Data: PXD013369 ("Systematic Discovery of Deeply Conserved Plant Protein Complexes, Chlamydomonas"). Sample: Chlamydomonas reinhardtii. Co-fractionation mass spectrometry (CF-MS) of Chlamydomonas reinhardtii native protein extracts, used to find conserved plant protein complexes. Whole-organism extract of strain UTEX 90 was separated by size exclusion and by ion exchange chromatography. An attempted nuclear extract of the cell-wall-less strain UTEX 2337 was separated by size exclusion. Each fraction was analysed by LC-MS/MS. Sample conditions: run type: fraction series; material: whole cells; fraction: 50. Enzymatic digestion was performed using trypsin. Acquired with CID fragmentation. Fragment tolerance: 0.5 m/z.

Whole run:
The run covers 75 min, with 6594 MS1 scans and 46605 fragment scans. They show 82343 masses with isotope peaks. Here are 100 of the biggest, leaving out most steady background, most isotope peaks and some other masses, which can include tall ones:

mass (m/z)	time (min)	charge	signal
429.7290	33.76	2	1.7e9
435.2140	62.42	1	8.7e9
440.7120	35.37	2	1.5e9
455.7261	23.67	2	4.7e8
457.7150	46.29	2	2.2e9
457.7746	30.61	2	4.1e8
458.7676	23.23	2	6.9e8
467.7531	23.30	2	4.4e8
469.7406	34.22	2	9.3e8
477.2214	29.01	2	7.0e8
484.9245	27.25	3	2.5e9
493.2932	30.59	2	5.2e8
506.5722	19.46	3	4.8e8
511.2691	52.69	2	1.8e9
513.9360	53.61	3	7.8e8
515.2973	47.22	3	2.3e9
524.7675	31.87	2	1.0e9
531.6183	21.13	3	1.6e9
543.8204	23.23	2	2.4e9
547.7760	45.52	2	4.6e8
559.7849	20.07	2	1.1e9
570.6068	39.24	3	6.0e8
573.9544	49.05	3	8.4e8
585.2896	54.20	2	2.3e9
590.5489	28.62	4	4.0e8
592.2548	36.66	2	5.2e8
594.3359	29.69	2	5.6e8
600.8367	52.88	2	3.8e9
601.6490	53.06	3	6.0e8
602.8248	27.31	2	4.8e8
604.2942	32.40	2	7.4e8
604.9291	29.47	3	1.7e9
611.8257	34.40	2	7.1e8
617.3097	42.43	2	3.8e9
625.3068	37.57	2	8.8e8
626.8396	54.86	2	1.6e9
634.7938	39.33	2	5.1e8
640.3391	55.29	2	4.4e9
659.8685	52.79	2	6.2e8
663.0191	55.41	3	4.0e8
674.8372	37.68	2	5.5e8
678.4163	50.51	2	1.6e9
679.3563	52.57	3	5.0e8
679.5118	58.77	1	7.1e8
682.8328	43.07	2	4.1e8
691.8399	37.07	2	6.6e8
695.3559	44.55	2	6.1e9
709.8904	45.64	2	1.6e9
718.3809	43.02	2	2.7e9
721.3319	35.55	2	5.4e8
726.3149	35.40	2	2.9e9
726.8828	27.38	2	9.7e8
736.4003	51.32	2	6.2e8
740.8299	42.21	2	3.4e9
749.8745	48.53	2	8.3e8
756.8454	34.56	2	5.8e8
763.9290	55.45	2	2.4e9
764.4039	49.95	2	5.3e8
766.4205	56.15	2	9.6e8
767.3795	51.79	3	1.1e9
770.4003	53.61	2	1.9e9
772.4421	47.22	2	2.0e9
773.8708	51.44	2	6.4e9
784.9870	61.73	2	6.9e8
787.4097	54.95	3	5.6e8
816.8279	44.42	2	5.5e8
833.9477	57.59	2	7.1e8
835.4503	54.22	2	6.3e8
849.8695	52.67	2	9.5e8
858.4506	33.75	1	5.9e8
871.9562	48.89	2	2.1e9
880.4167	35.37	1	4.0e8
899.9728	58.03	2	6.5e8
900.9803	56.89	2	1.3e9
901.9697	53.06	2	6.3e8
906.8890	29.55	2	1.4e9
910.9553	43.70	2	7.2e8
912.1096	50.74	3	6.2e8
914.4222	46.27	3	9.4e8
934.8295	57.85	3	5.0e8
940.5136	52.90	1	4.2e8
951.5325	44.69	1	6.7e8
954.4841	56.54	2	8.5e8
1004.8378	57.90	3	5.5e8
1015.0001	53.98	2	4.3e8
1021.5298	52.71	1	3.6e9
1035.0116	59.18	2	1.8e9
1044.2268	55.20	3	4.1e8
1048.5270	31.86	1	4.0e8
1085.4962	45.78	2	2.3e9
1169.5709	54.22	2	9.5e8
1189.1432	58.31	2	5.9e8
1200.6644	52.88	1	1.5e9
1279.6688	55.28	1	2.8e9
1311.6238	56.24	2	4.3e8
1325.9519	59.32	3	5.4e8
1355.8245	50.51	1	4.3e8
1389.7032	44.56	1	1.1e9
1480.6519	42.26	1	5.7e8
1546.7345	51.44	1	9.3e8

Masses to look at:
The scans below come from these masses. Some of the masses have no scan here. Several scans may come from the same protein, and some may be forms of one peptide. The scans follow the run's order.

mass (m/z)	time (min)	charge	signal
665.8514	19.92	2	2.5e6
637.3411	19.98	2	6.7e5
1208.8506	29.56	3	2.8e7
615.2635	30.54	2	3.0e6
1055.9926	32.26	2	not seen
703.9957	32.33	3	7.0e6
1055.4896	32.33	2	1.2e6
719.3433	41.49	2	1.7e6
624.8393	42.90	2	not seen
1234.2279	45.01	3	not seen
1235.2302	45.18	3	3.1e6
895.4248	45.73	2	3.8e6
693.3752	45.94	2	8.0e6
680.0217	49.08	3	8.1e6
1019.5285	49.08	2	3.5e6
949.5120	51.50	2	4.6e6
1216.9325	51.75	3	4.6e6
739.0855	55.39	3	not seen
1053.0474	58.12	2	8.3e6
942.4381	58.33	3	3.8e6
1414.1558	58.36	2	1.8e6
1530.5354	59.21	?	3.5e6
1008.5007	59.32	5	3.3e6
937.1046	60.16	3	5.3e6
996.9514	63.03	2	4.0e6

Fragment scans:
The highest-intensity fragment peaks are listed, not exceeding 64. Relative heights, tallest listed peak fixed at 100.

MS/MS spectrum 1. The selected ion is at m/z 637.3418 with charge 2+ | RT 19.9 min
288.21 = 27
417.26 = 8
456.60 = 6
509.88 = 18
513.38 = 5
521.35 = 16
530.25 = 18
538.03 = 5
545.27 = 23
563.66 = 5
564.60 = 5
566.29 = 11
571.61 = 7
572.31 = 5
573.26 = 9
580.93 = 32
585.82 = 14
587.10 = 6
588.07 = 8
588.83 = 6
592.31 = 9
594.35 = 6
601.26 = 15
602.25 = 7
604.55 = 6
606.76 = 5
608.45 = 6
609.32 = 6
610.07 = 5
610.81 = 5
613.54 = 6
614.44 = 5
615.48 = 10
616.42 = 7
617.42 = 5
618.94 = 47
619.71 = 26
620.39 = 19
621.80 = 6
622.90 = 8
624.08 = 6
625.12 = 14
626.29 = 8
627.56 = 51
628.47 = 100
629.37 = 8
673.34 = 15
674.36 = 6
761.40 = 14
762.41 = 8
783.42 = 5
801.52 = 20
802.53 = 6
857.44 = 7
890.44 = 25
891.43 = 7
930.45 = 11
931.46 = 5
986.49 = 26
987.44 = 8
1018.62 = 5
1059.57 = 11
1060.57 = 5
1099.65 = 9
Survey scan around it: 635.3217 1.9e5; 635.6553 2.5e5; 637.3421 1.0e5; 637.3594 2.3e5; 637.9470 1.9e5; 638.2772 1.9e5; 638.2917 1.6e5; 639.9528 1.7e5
Assignment: LTEEQKQEIR, 0.99
Interpreted peaks: {"y2": 288.21, "y3": 417.26, "y8-H2O 2+": 521.35, "y8 2+": 530.25, "y4": 545.27, "a5": 573.26, "y9 2+": 580.93, "b5": 601.26, "b5 13C": 602.25, "parent-H2O 2+": 628.47, "y5": 673.34, "y5 13C": 674.36, "y6-H2O": 783.42, "y6": 801.52, "y6 13C": 802.53, "b7": 857.44, "y7": 930.45, "y7 13C": 931.46, "b8": 986.49, "b8 13C": 987.44, "y8": 1059.57, "y8 13C": 1060.57, "b9": 1099.65}

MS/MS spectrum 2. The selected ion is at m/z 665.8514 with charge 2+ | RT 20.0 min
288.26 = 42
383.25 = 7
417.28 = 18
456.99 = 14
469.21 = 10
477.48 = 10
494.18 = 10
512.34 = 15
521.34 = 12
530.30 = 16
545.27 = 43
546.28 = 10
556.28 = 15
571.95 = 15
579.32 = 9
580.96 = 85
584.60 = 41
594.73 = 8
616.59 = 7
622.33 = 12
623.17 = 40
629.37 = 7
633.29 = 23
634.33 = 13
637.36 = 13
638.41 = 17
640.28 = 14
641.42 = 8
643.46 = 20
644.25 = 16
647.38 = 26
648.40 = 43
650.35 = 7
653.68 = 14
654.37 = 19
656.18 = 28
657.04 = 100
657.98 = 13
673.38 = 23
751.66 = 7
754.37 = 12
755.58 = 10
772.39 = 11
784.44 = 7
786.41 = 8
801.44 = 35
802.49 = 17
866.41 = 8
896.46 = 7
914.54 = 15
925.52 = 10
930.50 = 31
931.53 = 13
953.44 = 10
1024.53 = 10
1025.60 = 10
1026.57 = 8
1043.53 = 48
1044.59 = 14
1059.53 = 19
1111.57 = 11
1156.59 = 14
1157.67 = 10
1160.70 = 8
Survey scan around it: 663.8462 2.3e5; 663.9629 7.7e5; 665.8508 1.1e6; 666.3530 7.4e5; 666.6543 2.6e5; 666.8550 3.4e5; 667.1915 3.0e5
Compared with scan 1, the neutral mass is about 57.02 Da heavier. The peaks in common include that scan's y2, y3, y4, y5, y6, y7, y8 and y9 2+. Shifted by that mass: scan 1's b7 to 914.54 (b8 here), b8 to 1043.53 (b9 here), b9 to 1156.59 (b10 here).
Assignment: GLTEEQKQEIR, 0.99
Interpreted peaks: {"y2": 288.26, "b4-H2O": 383.25, "y3": 417.28, "b5 or y8 2+": 530.30, "y4": 545.27, "y4 13C": 546.28, "y9 2+": 580.96, "y10 2+": 637.36, "b6-H2O": 640.28, "parent-H2O 2+": 657.04, "y5": 673.38, "y6-NH3": 784.44, "b7": 786.41, "y6": 801.44, "y6 13C": 802.49, "b8-H2O": 896.46, "b8": 914.54, "y7": 930.50, "y7 13C": 931.53, "b9": 1043.53, "b9 13C": 1044.59, "y8": 1059.53, "b10": 1156.59, "b10 13C": 1157.67, "y9": 1160.70}

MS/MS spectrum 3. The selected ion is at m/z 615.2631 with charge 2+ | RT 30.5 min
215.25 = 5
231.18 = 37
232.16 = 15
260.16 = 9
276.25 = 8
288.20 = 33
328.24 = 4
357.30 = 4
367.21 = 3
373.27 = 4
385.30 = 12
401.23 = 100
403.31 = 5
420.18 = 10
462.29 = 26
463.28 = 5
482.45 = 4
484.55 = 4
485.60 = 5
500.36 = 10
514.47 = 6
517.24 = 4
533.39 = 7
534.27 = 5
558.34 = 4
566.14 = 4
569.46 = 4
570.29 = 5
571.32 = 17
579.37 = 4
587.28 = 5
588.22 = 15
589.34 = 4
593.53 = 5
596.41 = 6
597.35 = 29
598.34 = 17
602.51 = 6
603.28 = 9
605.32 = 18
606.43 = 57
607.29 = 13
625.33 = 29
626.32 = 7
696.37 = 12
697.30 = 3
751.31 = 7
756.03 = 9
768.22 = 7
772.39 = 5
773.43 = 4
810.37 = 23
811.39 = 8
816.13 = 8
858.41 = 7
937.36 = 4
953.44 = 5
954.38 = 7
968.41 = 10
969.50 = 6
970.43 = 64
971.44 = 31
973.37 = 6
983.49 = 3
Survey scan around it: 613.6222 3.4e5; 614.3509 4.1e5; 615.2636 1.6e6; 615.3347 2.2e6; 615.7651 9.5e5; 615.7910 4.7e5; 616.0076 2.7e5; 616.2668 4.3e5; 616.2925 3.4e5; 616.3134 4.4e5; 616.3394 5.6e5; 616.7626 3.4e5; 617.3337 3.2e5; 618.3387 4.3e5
Assignment: C(+57.02)VC(+57.02)NAYWTR, 0.99
Interpreted peaks: {"b2": 260.16, "y2": 276.25, "b3": 420.18, "y3": 462.29, "y3 13C": 463.28, "b4-NH3": 517.24, "b5-H2O": 587.28, "b5-NH3": 588.22, "b5-NH3 13C": 589.34, "b5": 605.32, "parent-H2O 2+": 606.43, "y4": 625.33, "y4 13C": 626.32, "y5": 696.37, "y5 13C": 697.30, "b6-NH3": 751.31, "b6": 768.22, "y6": 810.37, "y6 13C": 811.39, "b7-NH3": 937.36, "y7-NH3": 953.44, "b7": 954.38, "y7": 970.43, "y7 13C": 971.44}

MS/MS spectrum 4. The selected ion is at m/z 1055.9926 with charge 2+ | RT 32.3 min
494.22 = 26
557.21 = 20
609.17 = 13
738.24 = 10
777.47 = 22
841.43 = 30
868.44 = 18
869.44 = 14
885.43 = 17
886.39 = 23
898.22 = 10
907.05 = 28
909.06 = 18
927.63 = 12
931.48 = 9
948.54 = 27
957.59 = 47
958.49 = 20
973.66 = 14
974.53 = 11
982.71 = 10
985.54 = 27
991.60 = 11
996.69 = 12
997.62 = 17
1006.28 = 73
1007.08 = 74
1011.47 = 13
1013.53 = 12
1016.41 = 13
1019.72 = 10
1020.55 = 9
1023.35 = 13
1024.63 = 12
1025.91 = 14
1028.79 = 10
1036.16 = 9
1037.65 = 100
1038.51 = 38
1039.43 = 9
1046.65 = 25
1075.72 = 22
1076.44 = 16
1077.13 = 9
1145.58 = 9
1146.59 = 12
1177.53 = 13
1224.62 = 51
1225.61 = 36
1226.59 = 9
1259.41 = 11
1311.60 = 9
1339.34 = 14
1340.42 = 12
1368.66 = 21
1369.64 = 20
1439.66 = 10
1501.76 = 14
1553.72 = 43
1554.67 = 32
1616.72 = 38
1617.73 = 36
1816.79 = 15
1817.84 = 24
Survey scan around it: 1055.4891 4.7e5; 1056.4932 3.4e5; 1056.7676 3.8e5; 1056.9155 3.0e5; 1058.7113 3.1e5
Assignment: VPTGSDGGAGSPNKFEDAEFK picked at isotope +1, 0.99
Interpreted peaks: {"y4": 494.22, "b6": 557.21, "y5": 609.17, "y6": 738.24, "y15 2+": 777.47, "b11-H2O or y7-NH3": 868.44, "y7": 885.43, "b11": 886.39, "y18 2+": 907.05, "b19 2+": 909.06, "y19 2+": 957.59, "y20 2+": 1006.28, "y8": 1013.53, "parent-H2O 2+": 1046.65, "y10": 1224.62, "y11": 1311.60, "y12": 1368.66, "y12 13C": 1369.64, "y13": 1439.66, "b16": 1501.76, "y15": 1553.72, "y15 13C": 1554.67, "b17": 1616.72, "b17 13C": 1617.73, "b19": 1816.79}

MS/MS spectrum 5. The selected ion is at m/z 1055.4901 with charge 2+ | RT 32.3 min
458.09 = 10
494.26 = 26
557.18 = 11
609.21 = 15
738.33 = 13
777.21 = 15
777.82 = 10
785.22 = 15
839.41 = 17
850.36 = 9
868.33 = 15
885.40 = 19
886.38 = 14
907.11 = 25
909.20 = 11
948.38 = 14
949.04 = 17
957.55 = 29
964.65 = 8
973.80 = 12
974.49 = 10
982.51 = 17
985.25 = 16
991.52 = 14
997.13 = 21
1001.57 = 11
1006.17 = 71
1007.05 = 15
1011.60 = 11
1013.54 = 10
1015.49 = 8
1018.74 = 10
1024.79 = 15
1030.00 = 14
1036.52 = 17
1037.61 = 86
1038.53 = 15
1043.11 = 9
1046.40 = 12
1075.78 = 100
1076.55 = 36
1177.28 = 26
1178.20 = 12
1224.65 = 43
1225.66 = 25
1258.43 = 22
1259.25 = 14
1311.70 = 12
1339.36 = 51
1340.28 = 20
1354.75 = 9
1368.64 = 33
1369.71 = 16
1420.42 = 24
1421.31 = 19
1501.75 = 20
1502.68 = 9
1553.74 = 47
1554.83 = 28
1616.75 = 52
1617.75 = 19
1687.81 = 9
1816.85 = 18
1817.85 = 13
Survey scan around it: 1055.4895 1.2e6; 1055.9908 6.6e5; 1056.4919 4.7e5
Assignment: VPTGSDGGAGSPNKFEDAEFK, 0.99
Interpreted peaks: {"y4": 494.26, "b6": 557.18, "y5": 609.21, "y6": 738.33, "b11-H2O or y7-NH3": 868.33, "y7": 885.40, "y18 2+": 907.11, "y19 2+": 957.55, "b20 2+": 982.51, "y20 2+": 1006.17, "y8": 1013.54, "parent-H2O 2+": 1046.40, "y10": 1224.65, "y11": 1311.70, "b15-H2O": 1354.75, "y12": 1368.64, "y12 13C": 1369.71, "b16": 1501.75, "b16 13C": 1502.68, "y15": 1553.74, "y15 13C": 1554.83, "b17": 1616.75, "b17 13C": 1617.75, "b18": 1687.81, "b19": 1816.85, "b19 13C": 1817.85}

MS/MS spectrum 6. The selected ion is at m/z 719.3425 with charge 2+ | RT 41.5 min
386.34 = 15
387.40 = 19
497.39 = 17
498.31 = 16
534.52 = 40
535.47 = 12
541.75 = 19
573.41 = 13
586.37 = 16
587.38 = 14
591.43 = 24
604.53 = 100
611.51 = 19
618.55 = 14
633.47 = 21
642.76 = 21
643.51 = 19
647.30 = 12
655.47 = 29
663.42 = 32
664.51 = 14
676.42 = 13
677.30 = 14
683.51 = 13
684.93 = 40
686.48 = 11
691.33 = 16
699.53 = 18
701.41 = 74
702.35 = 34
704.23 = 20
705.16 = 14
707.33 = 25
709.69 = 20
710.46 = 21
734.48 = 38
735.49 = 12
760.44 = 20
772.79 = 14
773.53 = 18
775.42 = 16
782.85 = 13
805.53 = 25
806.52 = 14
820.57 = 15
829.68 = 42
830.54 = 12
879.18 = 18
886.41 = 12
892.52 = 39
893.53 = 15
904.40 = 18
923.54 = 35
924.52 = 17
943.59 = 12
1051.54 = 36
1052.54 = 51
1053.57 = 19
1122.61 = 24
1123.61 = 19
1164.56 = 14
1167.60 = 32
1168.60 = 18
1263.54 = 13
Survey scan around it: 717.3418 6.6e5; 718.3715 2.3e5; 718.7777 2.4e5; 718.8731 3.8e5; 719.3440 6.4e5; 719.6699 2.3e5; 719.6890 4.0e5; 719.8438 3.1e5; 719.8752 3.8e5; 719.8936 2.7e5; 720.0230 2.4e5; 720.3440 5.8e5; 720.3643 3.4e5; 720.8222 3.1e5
Assignment: GAAADC(+57.02)SAAEFIVR, 0.99
Interpreted peaks: {"b5": 386.34, "y3": 387.40, "y4": 534.52, "y4 13C": 535.47, "y12 2+": 655.47, "y5": 663.42, "y5 13C": 664.51, "b8": 704.23, "parent-H2O 2+": 710.46, "y6": 734.48, "y6 13C": 735.49, "b9": 775.42, "y7": 805.53, "y7 13C": 806.52, "b10-H2O": 886.41, "y8": 892.52, "y8 13C": 893.53, "b10": 904.40, "b11": 1051.54, "y9": 1052.54, "y9 13C": 1053.57, "b12": 1164.56, "y10": 1167.60, "y10 13C": 1168.60, "b13": 1263.54}

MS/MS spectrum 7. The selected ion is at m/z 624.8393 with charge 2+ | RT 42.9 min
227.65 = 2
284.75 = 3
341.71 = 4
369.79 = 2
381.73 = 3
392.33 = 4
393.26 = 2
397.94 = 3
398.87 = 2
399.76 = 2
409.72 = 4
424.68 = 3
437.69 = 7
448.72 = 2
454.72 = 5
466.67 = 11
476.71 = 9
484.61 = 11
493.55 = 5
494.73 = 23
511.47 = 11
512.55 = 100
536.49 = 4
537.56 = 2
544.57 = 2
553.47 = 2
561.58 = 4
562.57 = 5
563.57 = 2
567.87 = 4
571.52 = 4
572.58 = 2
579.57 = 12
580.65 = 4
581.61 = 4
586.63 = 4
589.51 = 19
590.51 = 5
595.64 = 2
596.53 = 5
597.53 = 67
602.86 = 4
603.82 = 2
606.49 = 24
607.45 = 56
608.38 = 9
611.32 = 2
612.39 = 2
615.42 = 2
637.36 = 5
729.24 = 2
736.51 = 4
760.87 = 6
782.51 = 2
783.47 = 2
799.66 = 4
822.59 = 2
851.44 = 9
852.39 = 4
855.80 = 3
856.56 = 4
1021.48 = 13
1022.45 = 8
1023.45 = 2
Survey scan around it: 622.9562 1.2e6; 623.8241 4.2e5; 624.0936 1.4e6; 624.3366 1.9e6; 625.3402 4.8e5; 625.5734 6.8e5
Assignment: ILGLDVTTQC(+57.02)K picked at isotope +1, 0.95
Interpreted peaks: {"y9 2+": 511.47, "b5": 512.55, "y4": 536.49, "b6": 611.32, "y5": 637.36, "y6": 736.51, "y7": 851.44, "y7 13C": 852.39, "y9": 1021.48, "y9 13C": 1022.45}

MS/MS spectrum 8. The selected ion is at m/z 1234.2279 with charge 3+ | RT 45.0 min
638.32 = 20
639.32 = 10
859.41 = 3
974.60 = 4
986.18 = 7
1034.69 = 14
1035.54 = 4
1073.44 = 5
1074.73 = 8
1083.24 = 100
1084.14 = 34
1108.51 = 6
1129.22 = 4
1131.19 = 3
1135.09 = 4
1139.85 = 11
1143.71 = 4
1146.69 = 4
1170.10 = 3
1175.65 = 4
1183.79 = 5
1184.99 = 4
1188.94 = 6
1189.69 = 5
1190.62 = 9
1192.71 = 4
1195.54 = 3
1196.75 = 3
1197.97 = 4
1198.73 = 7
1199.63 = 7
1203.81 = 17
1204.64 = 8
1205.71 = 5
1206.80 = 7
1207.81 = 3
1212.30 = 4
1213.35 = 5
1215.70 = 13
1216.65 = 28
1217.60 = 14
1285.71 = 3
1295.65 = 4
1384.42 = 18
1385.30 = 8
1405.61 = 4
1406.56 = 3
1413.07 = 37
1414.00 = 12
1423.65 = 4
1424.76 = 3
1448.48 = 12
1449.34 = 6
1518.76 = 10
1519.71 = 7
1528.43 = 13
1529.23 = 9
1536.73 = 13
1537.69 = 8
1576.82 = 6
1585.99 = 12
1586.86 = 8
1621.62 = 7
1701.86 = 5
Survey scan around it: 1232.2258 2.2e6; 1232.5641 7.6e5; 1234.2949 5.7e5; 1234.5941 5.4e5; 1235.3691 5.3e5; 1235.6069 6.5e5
Assignment: ISVC(+57.02)ADC(+57.02)AGPTYGALPPPPKPC(+57.02)PADC(+57.02)SGNGVC(+57.02)NLK, 0.90
Interpreted peaks: {"b8-H2O": 859.41, "y18 2+": 986.18, "y19 2+": 1034.69, "y20 2+": 1083.24, "y10": 1108.51, "y21 2+": 1139.85, "y23 2+": 1203.81, "b12": 1295.65, "y26 2+": 1384.42, "b14-H2O": 1405.61, "b14-H2O 13C": 1406.56, "y27 2+": 1413.07, "b14": 1423.65, "b14 13C": 1424.76, "y28 2+": 1448.48, "b15-H2O": 1518.76, "b15-H2O 13C": 1519.71, "y29 2+": 1528.43, "b15": 1536.73, "b15 13C": 1537.69, "y30 2+": 1585.99}

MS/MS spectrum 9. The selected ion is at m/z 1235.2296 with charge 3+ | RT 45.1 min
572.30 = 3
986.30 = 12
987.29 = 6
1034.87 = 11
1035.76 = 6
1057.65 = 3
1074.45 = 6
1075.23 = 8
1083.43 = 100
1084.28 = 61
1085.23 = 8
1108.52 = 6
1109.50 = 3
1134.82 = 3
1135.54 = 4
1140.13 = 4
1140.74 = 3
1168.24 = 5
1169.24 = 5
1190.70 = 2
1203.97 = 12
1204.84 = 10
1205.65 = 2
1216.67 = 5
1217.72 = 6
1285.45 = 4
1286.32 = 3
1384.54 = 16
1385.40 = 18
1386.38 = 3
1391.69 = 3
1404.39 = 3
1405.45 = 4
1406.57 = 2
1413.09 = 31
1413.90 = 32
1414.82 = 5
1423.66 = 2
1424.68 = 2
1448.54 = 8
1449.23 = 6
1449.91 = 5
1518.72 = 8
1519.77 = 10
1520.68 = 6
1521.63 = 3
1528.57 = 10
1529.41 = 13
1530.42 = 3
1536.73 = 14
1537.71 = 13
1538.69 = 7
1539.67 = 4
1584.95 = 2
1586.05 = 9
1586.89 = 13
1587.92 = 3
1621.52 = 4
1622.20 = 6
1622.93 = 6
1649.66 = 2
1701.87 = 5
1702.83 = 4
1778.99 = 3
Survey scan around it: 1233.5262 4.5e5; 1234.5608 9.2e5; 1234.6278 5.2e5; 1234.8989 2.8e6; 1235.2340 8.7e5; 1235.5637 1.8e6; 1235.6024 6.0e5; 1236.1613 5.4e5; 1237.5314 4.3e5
Assignment: ISVC(+57.02)ADC(+57.02)AGPTYGALPPPPKPC(+57.02)PADC(+57.02)SGN(+0.98)GVC(+57.02)NLK picked at isotope +2, 0.80 or ISVC(+57.02)ADC(+57.02)AGPTYGALPPPPKPC(+57.02)PADC(+57.02)SGNGVC(+57.02)N(+0.98)LK picked at isotope +2, 0.10
Interpreted peaks for the first candidate: {"y18 2+": 986.30, "y19 2+": 1034.87, "y20 2+": 1083.43, "y21 2+": 1140.13, "y23 2+ or b23 2+": 1203.97, "y26 2+": 1384.54, "y27 2+": 1413.09, "b14": 1423.66, "b14 13C": 1424.68, "y28 2+": 1448.54, "b15-H2O": 1518.72, "y29-H2O 2+": 1519.77, "y29 2+": 1528.57, "b15": 1536.73, "b15 13C": 1537.71, "b31 2+": 1584.95, "y30 2+": 1586.05, "y15": 1649.66, "y32 2+": 1701.87}

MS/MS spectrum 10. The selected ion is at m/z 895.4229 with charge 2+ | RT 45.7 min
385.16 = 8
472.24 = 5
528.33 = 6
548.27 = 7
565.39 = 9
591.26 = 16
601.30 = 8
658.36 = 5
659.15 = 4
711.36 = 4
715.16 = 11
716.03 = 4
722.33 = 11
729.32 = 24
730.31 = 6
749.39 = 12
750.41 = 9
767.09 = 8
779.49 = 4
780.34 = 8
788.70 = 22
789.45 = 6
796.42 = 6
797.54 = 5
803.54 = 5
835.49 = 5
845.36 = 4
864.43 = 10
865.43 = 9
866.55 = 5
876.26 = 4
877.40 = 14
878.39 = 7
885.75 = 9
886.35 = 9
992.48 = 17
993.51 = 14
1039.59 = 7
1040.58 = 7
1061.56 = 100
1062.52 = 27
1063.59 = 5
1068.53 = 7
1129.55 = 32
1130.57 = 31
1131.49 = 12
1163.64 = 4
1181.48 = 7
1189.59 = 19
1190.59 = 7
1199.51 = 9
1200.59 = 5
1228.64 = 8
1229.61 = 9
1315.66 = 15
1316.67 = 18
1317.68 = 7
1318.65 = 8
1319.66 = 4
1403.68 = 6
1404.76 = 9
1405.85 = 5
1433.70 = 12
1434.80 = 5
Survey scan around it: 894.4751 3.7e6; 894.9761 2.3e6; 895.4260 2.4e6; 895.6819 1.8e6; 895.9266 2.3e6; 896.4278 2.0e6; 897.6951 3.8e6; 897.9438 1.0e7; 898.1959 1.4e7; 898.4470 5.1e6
Assignment: AWVDEQPELMGSTAGAK, 0.99
Interpreted peaks: {"b4": 472.24, "y7": 591.26, "b5": 601.30, "b6-H2O": 711.36, "y8": 722.33, "b6": 729.32, "b6 13C": 730.31, "y15 2+": 767.09, "y9": 835.49, "parent-H2O 2+": 886.35, "y11": 1061.56, "y11 13C": 1062.52, "b9": 1068.53, "b10-H2O": 1181.48, "y12": 1189.59, "y12 13C": 1190.59, "b10": 1199.51, "b10 13C": 1200.59, "y13": 1318.65, "y13 13C": 1319.66, "y14": 1433.70, "y14 13C": 1434.80}

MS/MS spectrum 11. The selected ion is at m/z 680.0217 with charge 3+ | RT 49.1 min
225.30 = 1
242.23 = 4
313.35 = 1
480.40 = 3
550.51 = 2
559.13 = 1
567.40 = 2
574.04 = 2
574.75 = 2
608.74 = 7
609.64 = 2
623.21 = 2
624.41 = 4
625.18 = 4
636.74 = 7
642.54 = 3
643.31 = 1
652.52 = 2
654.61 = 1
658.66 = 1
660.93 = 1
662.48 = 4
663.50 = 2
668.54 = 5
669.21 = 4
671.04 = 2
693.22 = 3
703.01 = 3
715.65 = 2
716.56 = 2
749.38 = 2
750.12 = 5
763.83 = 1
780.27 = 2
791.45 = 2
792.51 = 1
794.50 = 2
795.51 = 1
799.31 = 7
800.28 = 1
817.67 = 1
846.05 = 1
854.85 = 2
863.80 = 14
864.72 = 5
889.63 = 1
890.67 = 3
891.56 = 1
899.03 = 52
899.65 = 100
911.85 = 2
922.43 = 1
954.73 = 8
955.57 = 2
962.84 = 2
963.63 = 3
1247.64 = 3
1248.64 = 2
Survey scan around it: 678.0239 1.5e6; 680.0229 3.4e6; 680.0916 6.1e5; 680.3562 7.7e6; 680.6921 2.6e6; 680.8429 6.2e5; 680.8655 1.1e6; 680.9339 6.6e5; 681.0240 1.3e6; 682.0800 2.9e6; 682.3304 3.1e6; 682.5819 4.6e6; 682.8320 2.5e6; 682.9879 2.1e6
Assignment: LQAEVLHPLDQWQAAYR, 0.99
Interpreted peaks: {"b2": 242.23, "y4": 480.40, "y10 2+": 624.41, "y16 3+": 642.54, "y11 2+": 693.22, "y12 2+": 749.38, "b7": 791.45, "b7 13C": 792.51, "y13 2+": 799.31, "y14 2+": 863.80, "y15 2+": 899.03, "y10": 1247.64, "y10 13C": 1248.64}

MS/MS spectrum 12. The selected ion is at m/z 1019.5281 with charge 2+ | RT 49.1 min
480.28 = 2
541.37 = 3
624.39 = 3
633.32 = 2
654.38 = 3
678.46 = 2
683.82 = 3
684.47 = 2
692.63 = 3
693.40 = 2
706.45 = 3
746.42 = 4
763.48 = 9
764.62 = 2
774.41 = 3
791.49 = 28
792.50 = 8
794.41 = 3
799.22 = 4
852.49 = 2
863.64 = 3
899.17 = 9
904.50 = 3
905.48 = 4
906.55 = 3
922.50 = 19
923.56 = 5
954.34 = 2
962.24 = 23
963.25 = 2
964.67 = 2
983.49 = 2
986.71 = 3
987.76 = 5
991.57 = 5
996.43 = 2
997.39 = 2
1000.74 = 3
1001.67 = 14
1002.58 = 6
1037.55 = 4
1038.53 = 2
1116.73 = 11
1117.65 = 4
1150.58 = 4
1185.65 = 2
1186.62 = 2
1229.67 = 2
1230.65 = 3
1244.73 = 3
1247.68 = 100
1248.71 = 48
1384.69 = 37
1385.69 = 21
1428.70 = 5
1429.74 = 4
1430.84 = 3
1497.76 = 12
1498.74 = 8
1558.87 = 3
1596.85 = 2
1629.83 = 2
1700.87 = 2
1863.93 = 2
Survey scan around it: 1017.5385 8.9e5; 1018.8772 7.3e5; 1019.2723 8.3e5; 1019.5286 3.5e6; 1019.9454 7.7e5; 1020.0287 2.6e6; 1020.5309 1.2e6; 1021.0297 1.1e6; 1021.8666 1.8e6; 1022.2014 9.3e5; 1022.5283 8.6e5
The same neutral mass as scan 11, at another charge and at about the same time. Recurring here: scan 11's b7, y4, y10, y10 2+, y14 2+ and y15 2+.
Assignment: LQAEVLHPLDQWQAAYR, 0.99
Interpreted peaks: {"y4": 480.28, "b5": 541.37, "y10 2+": 624.39, "b6": 654.38, "a7": 763.48, "b7-NH3": 774.41, "b7": 791.49, "b7 13C": 792.50, "y6": 794.41, "y14 2+": 863.64, "y15 2+": 899.17, "y7-H2O": 904.50, "y7-NH3": 905.48, "y7-NH3 13C": 906.55, "y7": 922.50, "y7 13C": 923.56, "b9": 1001.67, "b9 13C": 1002.58, "y8": 1037.55, "y8 13C": 1038.53, "b10": 1116.73, "b10 13C": 1117.65, "y9": 1150.58, "y10-H2O": 1229.67, "y10-NH3": 1230.65, "b11": 1244.73, "y10": 1247.68, "y10 13C": 1248.71, "y11": 1384.69, "y11 13C": 1385.69, "y12": 1497.76, "y12 13C": 1498.74, "b13": 1558.87, "y13": 1596.85, "b14": 1629.83, "b15": 1700.87, "b16": 1863.93}

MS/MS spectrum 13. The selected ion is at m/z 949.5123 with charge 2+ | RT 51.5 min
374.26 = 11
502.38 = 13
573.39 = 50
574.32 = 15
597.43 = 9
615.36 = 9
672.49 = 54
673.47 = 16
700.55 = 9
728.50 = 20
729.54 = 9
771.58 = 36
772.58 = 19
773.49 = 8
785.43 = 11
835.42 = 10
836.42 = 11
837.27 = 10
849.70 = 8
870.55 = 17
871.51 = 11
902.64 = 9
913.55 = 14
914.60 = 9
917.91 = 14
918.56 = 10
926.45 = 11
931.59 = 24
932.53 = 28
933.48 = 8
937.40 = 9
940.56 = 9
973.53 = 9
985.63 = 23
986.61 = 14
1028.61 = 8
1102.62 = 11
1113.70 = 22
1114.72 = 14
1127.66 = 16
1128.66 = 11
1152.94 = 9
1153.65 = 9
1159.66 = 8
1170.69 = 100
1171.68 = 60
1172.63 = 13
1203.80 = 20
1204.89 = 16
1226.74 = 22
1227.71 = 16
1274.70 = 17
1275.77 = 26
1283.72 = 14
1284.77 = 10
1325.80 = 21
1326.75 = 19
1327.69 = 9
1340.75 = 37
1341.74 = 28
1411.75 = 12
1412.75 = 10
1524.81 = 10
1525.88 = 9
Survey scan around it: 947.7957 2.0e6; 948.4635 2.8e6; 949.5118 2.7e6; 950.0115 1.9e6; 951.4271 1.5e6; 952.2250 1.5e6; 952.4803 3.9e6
Assignment: LLEMAGLGQDVVVAQGAAR, 0.99
Interpreted peaks: {"y4": 374.26, "y5": 502.38, "y6": 573.39, "y6 13C": 574.32, "b6-H2O": 597.43, "b6": 615.36, "y7": 672.49, "y7 13C": 673.47, "a7": 700.55, "b7": 728.50, "b7 13C": 729.54, "y8": 771.58, "y8 13C": 772.58, "b8": 785.43, "y9": 870.55, "y9 13C": 871.51, "b9": 913.55, "b9 13C": 914.60, "parent-H2O 2+": 940.56, "y10": 985.63, "y10 13C": 986.61, "b10": 1028.61, "y11": 1113.70, "y11 13C": 1114.72, "b11": 1127.66, "b11 13C": 1128.66, "y12-NH3": 1153.65, "y12": 1170.69, "y12 13C": 1171.68, "b12": 1226.74, "b12 13C": 1227.71, "y13": 1283.72, "y13 13C": 1284.77, "b13": 1325.80, "b13 13C": 1326.75, "y14": 1340.75, "y14 13C": 1341.74, "y15": 1411.75, "y15 13C": 1412.75, "b15": 1524.81}

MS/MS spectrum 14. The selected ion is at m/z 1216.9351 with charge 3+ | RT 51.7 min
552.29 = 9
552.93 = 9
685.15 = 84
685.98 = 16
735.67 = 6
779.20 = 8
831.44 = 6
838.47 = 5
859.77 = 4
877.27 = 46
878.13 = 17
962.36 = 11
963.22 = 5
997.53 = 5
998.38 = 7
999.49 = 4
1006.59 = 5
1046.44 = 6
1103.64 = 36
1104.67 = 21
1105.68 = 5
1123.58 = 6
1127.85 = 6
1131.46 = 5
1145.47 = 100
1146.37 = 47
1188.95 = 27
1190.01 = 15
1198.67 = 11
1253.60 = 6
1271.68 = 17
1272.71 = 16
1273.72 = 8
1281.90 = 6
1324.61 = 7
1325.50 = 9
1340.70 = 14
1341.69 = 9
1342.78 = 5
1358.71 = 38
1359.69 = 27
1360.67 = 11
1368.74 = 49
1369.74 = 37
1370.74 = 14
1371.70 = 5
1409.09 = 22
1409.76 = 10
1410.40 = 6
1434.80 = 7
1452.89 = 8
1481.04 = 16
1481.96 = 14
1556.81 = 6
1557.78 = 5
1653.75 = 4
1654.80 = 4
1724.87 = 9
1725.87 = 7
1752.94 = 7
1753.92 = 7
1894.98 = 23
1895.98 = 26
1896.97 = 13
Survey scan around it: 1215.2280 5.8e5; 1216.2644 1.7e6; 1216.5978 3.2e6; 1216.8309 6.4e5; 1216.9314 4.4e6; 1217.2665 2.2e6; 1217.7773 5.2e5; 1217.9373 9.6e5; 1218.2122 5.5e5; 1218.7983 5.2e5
Assignment: ITGGGSDVGSPASGGASPPTAGLPVSTPPAPPAWYNEAR picked at isotope +2, 0.90
Interpreted peaks: {"y9 2+": 552.29, "y12 2+": 685.15, "y13 2+": 735.67, "y14 2+": 779.20, "b10": 831.44, "y6": 838.47, "y16 2+": 877.27, "y18 2+": 962.36, "y19 2+": 997.53, "y8": 1006.59, "y9": 1103.64, "y9 13C": 1104.67, "y22 2+": 1145.47, "y23 2+ or b28 2+": 1188.95, "y11 or b16": 1271.68, "y27 2+": 1324.61, "b17-H2O": 1340.70, "b17-H2O 13C": 1341.69, "b17": 1358.71, "b17 13C": 1359.69, "y12": 1368.74, "y29 2+": 1409.09, "y31 2+": 1481.04, "y14": 1556.81, "y14 13C": 1557.78, "b20": 1653.75, "b20 13C": 1654.80, "b21": 1724.87, "b21 13C": 1725.87, "y16": 1752.94, "y16 13C": 1753.92, "b23": 1894.98, "b23 13C": 1895.98}

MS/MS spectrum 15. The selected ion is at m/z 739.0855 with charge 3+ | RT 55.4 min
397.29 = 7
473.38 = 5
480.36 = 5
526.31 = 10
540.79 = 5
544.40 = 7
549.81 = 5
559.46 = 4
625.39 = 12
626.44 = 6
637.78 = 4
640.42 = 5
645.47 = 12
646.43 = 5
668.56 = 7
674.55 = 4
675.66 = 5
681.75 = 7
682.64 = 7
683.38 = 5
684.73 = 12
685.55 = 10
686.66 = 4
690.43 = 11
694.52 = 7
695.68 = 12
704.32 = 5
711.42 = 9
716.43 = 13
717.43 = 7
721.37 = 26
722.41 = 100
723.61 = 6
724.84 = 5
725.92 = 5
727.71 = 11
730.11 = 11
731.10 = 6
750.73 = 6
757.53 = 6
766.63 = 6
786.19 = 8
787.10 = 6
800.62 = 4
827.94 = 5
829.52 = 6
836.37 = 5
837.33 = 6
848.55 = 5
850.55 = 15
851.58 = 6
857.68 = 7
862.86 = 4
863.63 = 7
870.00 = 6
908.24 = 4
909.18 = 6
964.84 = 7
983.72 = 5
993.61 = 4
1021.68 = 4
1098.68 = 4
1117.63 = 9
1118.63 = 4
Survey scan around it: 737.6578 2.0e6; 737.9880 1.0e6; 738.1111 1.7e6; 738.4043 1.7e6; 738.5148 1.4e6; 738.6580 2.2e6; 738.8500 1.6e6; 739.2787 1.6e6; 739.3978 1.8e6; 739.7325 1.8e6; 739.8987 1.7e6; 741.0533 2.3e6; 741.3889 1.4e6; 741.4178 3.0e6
Assignment: LVGLTTVYGNVPTALATANALR, 0.90
Interpreted peaks: {"y4": 473.38, "y5-H2O": 526.31, "y5": 544.40, "y6": 645.47, "y6 13C": 646.43, "y7": 716.43, "y7 13C": 717.43, "y15 2+": 766.63, "y11": 1098.68, "b11": 1117.63, "b11 13C": 1118.63}

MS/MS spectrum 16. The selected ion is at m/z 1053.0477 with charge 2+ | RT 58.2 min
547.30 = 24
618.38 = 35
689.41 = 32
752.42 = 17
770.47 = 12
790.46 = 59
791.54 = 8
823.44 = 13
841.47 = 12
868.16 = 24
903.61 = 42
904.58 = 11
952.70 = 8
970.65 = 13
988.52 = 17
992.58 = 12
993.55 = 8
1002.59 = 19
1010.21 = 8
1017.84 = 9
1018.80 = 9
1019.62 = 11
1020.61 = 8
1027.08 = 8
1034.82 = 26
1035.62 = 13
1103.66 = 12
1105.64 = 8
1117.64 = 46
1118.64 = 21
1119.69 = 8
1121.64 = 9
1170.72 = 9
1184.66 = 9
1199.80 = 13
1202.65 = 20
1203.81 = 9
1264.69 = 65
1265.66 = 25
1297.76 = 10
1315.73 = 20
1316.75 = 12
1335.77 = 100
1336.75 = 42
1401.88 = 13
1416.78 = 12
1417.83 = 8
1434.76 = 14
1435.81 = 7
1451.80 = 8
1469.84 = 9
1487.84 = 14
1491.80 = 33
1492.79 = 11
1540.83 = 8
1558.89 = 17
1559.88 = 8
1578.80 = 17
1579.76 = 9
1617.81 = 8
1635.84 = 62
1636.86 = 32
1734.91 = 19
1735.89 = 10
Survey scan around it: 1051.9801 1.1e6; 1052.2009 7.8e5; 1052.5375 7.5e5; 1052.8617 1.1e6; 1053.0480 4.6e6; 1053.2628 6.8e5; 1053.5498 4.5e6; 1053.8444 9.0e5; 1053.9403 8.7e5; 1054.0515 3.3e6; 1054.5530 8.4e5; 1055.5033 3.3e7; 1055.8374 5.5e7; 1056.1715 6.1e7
Assignment: EAGIVGSGVAFDVLTAAGSDLR, 0.99
Interpreted peaks: {"y5": 547.30, "y6": 618.38, "y7": 689.41, "b9-H2O": 752.42, "b9": 770.47, "y8": 790.46, "y8 13C": 791.54, "b10-H2O": 823.44, "b10": 841.47, "y18 2+": 868.16, "y9": 903.61, "y9 13C": 904.58, "b11": 988.52, "y10": 1002.59, "b12": 1103.66, "y11": 1117.64, "y11 13C": 1118.64, "b13-H2O": 1184.66, "b13": 1202.65, "b13 13C": 1203.81, "y12": 1264.69, "y12 13C": 1265.66, "b14-H2O": 1297.76, "b14": 1315.73, "b14 13C": 1316.75, "y13": 1335.77, "y13 13C": 1336.75, "b15": 1416.78, "y14": 1434.76, "y14 13C": 1435.81, "b16-H2O": 1469.84, "b16": 1487.84, "y15": 1491.80, "y15 13C": 1492.79, "b17-H2O": 1540.83, "b17": 1558.89, "b17 13C": 1559.88, "y16": 1578.80, "y16 13C": 1579.76, "y17-H2O": 1617.81, "y17": 1635.84, "y17 13C": 1636.86, "y18": 1734.91, "y18 13C": 1735.89}

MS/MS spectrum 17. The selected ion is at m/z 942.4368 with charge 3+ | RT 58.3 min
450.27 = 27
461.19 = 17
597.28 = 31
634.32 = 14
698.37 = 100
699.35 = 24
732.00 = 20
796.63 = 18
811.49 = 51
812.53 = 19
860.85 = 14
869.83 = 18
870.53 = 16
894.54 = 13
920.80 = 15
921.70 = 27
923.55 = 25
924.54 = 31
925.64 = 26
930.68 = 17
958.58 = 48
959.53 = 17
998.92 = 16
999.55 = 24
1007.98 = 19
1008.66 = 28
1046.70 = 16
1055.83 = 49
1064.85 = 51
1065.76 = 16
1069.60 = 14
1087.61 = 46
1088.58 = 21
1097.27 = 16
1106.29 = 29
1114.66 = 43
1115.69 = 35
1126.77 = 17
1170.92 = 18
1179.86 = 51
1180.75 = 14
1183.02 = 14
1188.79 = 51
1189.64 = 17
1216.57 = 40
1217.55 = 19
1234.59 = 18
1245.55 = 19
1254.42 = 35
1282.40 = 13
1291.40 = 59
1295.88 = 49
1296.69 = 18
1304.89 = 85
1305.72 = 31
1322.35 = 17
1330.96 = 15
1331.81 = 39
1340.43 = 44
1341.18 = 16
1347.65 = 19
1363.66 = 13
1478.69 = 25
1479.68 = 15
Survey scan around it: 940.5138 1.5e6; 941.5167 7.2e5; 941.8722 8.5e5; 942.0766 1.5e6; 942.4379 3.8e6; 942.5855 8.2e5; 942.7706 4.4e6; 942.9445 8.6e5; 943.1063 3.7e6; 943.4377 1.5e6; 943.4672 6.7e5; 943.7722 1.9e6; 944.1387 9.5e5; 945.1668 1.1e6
Assignment: MISEIDKDGSGTIDFEEFLTM(+15.99)MTAK, 0.70 or MISEIDKDGSGTIDFEEFLTMM(+15.99)TAK, 0.25
Interpreted peaks for the first candidate: {"y4": 450.27, "b4": 461.19, "y5": 597.28, "y6": 698.37, "y6 13C": 699.35, "b14 2+": 732.00, "y13 2+ or b15-H2O 2+": 796.63, "y7": 811.49, "y7 13C": 812.53, "b16 2+": 869.83, "y8": 958.58, "y8 13C": 959.53, "b18 2+": 1007.98, "b19 2+": 1064.85, "y9": 1087.61, "y9 13C": 1088.58, "b20-H2O 2+": 1106.29, "y20 2+": 1126.77, "y21 2+": 1183.02, "b21 2+": 1188.79, "y10": 1216.57, "y10 13C": 1217.55, "b12": 1234.59, "b22 2+": 1254.42, "y23 2+": 1291.40, "b23 2+": 1304.89, "b24 2+": 1340.43, "b13 or y24 2+": 1347.65, "y11": 1363.66, "y12": 1478.69, "y12 13C": 1479.68}

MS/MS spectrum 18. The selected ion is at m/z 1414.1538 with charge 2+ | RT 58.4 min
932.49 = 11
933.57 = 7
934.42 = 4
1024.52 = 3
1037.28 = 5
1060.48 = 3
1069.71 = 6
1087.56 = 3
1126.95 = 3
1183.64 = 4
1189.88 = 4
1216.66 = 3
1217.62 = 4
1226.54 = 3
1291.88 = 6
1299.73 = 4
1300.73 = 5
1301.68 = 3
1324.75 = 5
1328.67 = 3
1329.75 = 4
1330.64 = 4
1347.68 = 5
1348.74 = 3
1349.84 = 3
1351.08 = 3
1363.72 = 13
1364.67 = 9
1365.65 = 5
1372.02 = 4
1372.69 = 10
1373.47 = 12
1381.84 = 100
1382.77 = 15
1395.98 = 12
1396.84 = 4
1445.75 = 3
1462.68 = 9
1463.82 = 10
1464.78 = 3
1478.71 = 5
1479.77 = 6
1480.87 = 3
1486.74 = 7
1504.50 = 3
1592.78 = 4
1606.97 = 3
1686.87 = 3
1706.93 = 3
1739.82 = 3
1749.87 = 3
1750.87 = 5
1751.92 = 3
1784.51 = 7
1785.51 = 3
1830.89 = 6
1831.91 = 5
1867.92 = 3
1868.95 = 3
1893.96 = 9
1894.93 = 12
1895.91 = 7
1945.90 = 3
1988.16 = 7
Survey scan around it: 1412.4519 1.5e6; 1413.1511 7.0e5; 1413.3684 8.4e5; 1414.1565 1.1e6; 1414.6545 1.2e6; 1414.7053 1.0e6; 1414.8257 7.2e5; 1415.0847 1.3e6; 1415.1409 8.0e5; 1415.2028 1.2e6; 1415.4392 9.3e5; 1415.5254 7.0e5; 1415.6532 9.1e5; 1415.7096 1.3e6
Assignment: MISEIDKDGSGTIDFEEFLTM(+15.99)MTAK picked at isotope +2, 0.45 or MISEIDKDGSGTIDFEEFLTMM(+15.99)TAK picked at isotope +2, 0.40
Interpreted peaks for the first candidate: {"b8": 932.49, "b8 13C": 933.57, "y9": 1087.56, "b12-NH3": 1217.62, "b13-H2O": 1329.75, "b13-NH3": 1330.64, "b13": 1347.68, "b13 13C": 1348.74, "y11": 1363.72, "y11 13C": 1364.67, "b14-NH3": 1445.75, "b14": 1462.68, "b14 13C": 1463.82, "y12": 1478.71, "y12 13C": 1479.77, "b15-NH3": 1592.78, "y15": 1749.87, "b17": 1867.92, "b17 13C": 1868.95, "y17": 1893.96, "y17 13C": 1894.93}

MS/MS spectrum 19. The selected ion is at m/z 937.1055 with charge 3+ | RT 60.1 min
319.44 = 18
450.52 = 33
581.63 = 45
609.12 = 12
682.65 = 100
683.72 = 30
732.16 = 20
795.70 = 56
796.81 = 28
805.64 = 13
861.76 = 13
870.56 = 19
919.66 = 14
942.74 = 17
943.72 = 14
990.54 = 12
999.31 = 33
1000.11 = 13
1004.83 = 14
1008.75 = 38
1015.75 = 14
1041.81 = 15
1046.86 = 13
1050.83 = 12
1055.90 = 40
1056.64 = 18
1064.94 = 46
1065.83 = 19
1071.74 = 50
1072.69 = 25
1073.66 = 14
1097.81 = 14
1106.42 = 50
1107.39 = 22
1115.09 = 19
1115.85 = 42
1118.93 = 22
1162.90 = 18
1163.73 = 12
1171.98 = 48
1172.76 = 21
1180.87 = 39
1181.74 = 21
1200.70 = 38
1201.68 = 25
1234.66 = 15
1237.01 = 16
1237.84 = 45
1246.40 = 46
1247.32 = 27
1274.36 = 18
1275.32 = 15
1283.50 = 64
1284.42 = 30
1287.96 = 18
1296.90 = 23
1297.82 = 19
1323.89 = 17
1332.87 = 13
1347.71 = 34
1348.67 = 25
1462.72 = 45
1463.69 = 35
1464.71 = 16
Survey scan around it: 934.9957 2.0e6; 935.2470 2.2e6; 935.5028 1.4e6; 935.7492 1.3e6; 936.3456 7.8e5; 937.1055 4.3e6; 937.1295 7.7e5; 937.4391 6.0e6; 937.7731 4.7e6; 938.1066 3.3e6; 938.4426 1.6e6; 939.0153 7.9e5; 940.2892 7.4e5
Assignment: MISEIDKDGSGTIDFEEFLTMMTAK, 0.99
Interpreted peaks: {"y3": 319.44, "y4": 450.52, "y5": 581.63, "b12-H2O 2+": 609.12, "y6": 682.65, "y6 13C": 683.72, "y12 2+ or b14 2+": 732.16, "y7": 795.70, "y7 13C": 796.81, "b15 2+": 805.64, "y8": 942.74, "b18-H2O 2+": 999.31, "b19-H2O 2+": 1055.90, "b19 2+": 1064.94, "y9": 1071.74, "y9 13C": 1072.69, "b20-H2O 2+": 1106.42, "b20 2+": 1115.09, "y20 2+": 1118.93, "b21 2+": 1180.87, "y10": 1200.70, "y10 13C": 1201.68, "b12": 1234.66, "b22 2+": 1246.40, "y23-H2O 2+": 1274.36, "y23 2+": 1283.50, "b23-H2O 2+": 1287.96, "b23 2+": 1296.90, "y11": 1347.71, "y11 13C": 1348.67, "y12 or b14": 1462.72}

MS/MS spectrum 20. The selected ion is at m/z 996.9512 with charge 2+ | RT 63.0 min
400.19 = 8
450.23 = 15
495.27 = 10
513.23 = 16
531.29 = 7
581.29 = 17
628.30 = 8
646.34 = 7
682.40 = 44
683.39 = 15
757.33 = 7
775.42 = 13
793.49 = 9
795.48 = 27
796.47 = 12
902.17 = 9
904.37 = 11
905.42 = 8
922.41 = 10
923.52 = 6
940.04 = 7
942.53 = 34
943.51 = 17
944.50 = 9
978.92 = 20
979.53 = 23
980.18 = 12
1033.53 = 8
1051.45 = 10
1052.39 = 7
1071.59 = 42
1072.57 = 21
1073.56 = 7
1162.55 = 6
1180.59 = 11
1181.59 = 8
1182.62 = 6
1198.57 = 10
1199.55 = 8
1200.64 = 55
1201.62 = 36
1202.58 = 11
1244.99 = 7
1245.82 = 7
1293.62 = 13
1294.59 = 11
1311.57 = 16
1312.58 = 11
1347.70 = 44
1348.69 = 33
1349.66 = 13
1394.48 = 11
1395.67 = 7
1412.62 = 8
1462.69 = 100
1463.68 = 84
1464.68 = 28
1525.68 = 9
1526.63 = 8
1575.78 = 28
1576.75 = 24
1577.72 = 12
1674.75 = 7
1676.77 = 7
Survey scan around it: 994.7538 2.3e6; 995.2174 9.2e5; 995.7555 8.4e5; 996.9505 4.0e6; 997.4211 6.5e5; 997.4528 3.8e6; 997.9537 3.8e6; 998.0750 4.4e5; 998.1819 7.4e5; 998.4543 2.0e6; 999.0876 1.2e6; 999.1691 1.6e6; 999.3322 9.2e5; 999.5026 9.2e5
Compared with scan 19, the neutral mass is about 816.41 Da lighter. The peaks in common include scan 19's y4, y5, y6, y7, y8, y9, y10 and y11.
Assignment: DGSGTIDFEEFLTMMTAK, 0.99
Interpreted peaks: {"b5-H2O": 400.19, "y4": 450.23, "b6-H2O": 513.23, "b6": 531.29, "y5": 581.29, "b7-H2O": 628.30, "b7": 646.34, "y6": 682.40, "y6 13C": 683.39, "b8-H2O": 775.42, "b8": 793.49, "y7": 795.48, "y7 13C": 796.47, "y16-H2O 2+": 902.17, "b9-H2O": 904.37, "b9": 922.41, "b9 13C": 923.52, "y8": 942.53, "y8 13C": 943.51, "b10-H2O": 1033.53, "b10": 1051.45, "b10 13C": 1052.39, "y9": 1071.59, "y9 13C": 1072.57, "b11-H2O": 1180.59, "b11-H2O 13C": 1181.59, "b11": 1198.57, "b11 13C": 1199.55, "y10": 1200.64, "y10 13C": 1201.62, "b12-H2O": 1293.62, "b12-H2O 13C": 1294.59, "b12": 1311.57, "b12 13C": 1312.58, "y11": 1347.70, "y11 13C": 1348.69, "b13": 1412.62, "y12": 1462.69, "y12 13C": 1463.68, "b14-H2O": 1525.68, "b14-H2O 13C": 1526.63, "y13": 1575.78, "y13 13C": 1576.75, "b15": 1674.75, "y14": 1676.77}

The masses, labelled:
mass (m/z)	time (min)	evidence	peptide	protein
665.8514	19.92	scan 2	GLTEEQKQEIR	Caltractin (P05434)
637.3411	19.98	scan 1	LTEEQKQEIR	Caltractin (P05434)
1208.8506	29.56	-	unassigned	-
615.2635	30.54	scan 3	C(+57.02)VC(+57.02)NAYWTR	Alpha-2-macroglobulin domain-containing protein (A0A2K3CVV5)
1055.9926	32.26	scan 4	VPTGSDGGAGSPNKFEDAEFK picked at isotope +1	BAR domain-containing protein (A8IZS7)
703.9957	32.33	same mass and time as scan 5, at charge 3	VPTGSDGGAGSPNKFEDAEFK	BAR domain-containing protein (A8IZS7)
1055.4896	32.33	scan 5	VPTGSDGGAGSPNKFEDAEFK	BAR domain-containing protein (A8IZS7)
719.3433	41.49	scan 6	GAAADC(+57.02)SAAEFIVR	Inosine/uridine-preferring nucleoside hydrolase domain-containing protein (A0A2K3DNB6)
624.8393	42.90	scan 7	ILGLDVTTQC(+57.02)K picked at isotope +1	Inosine/uridine-preferring nucleoside hydrolase domain-containing protein (A0A2K3DNB6)
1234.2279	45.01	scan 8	ISVC(+57.02)ADC(+57.02)AGPTYGALPPPPKPC(+57.02)PADC(+57.02)SGNGVC(+57.02)NLK	Alpha-2-macroglobulin domain-containing protein (A0A2K3CVV5)
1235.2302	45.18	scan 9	ISVC(+57.02)ADC(+57.02)AGPTYGALPPPPKPC(+57.02)PADC(+57.02)SGN(+0.98)GVC(+57.02)NLK picked at isotope +2 (uncertain)	Alpha-2-macroglobulin domain-containing protein (A0A2K3CVV5)
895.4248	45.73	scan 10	AWVDEQPELMGSTAGAK	Alpha-2-macroglobulin domain-containing protein (A0A2K3CVV5)
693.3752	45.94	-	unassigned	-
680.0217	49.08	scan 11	LQAEVLHPLDQWQAAYR	BAR domain-containing protein (A8IZS7)
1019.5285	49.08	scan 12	LQAEVLHPLDQWQAAYR	BAR domain-containing protein (A8IZS7)
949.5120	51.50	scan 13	LLEMAGLGQDVVVAQGAAR	Inosine/uridine-preferring nucleoside hydrolase domain-containing protein (A0A2K3DNB6)
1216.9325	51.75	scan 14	ITGGGSDVGSPASGGASPPTAGLPVSTPPAPPAWYNEAR picked at isotope +2	BAR domain-containing protein (A8IZS7)
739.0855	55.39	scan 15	LVGLTTVYGNVPTALATANALR	Inosine/uridine-preferring nucleoside hydrolase domain-containing protein (A0A2K3DNB6)
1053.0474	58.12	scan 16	EAGIVGSGVAFDVLTAAGSDLR	BAR domain-containing protein (A8IZS7)
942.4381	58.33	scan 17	MISEIDKDGSGTIDFEEFLTM(+15.99)MTAK (site uncertain)	Caltractin (P05434)
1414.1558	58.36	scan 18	MISEIDKDGSGTIDFEEFLTM(+15.99)MTAK picked at isotope +2 (site uncertain)	Caltractin (P05434)
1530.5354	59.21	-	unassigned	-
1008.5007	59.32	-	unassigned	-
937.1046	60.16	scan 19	MISEIDKDGSGTIDFEEFLTMMTAK	Caltractin (P05434)
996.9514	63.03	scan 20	DGSGTIDFEEFLTMMTAK	Caltractin (P05434)

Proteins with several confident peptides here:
- Scans 1, 2, 17, 18, 19 and 20: 4 peptides of Caltractin (P05434). These scans cover residues 21-31 and 69-93 of its 169 residues.
- Scans 3, 8, 9 and 10: 3 peptides of Alpha-2-macroglobulin domain-containing protein (CHLRE_16g677205v5, A0A2K3CVV5). These scans cover residues 2254-2305 and 2309-2317 of its 2326 residues.
- Scans 4, 5, 11, 12, 14 and 16: 4 peptides of BAR domain-containing protein (CHLRE_09g392500v5, A8IZS7). These scans cover residues 92-113, 116-132, 176-196 and 288-326 of its 340 residues.
- Scans 6, 7, 13 and 15: 4 peptides of Inosine/uridine-preferring nucleoside hydrolase domain-containing protein (CHLRE_06g271050v5, A0A2K3DNB6). These scans cover residues 34-74, 105-118 and 195-205 of its 324 residues.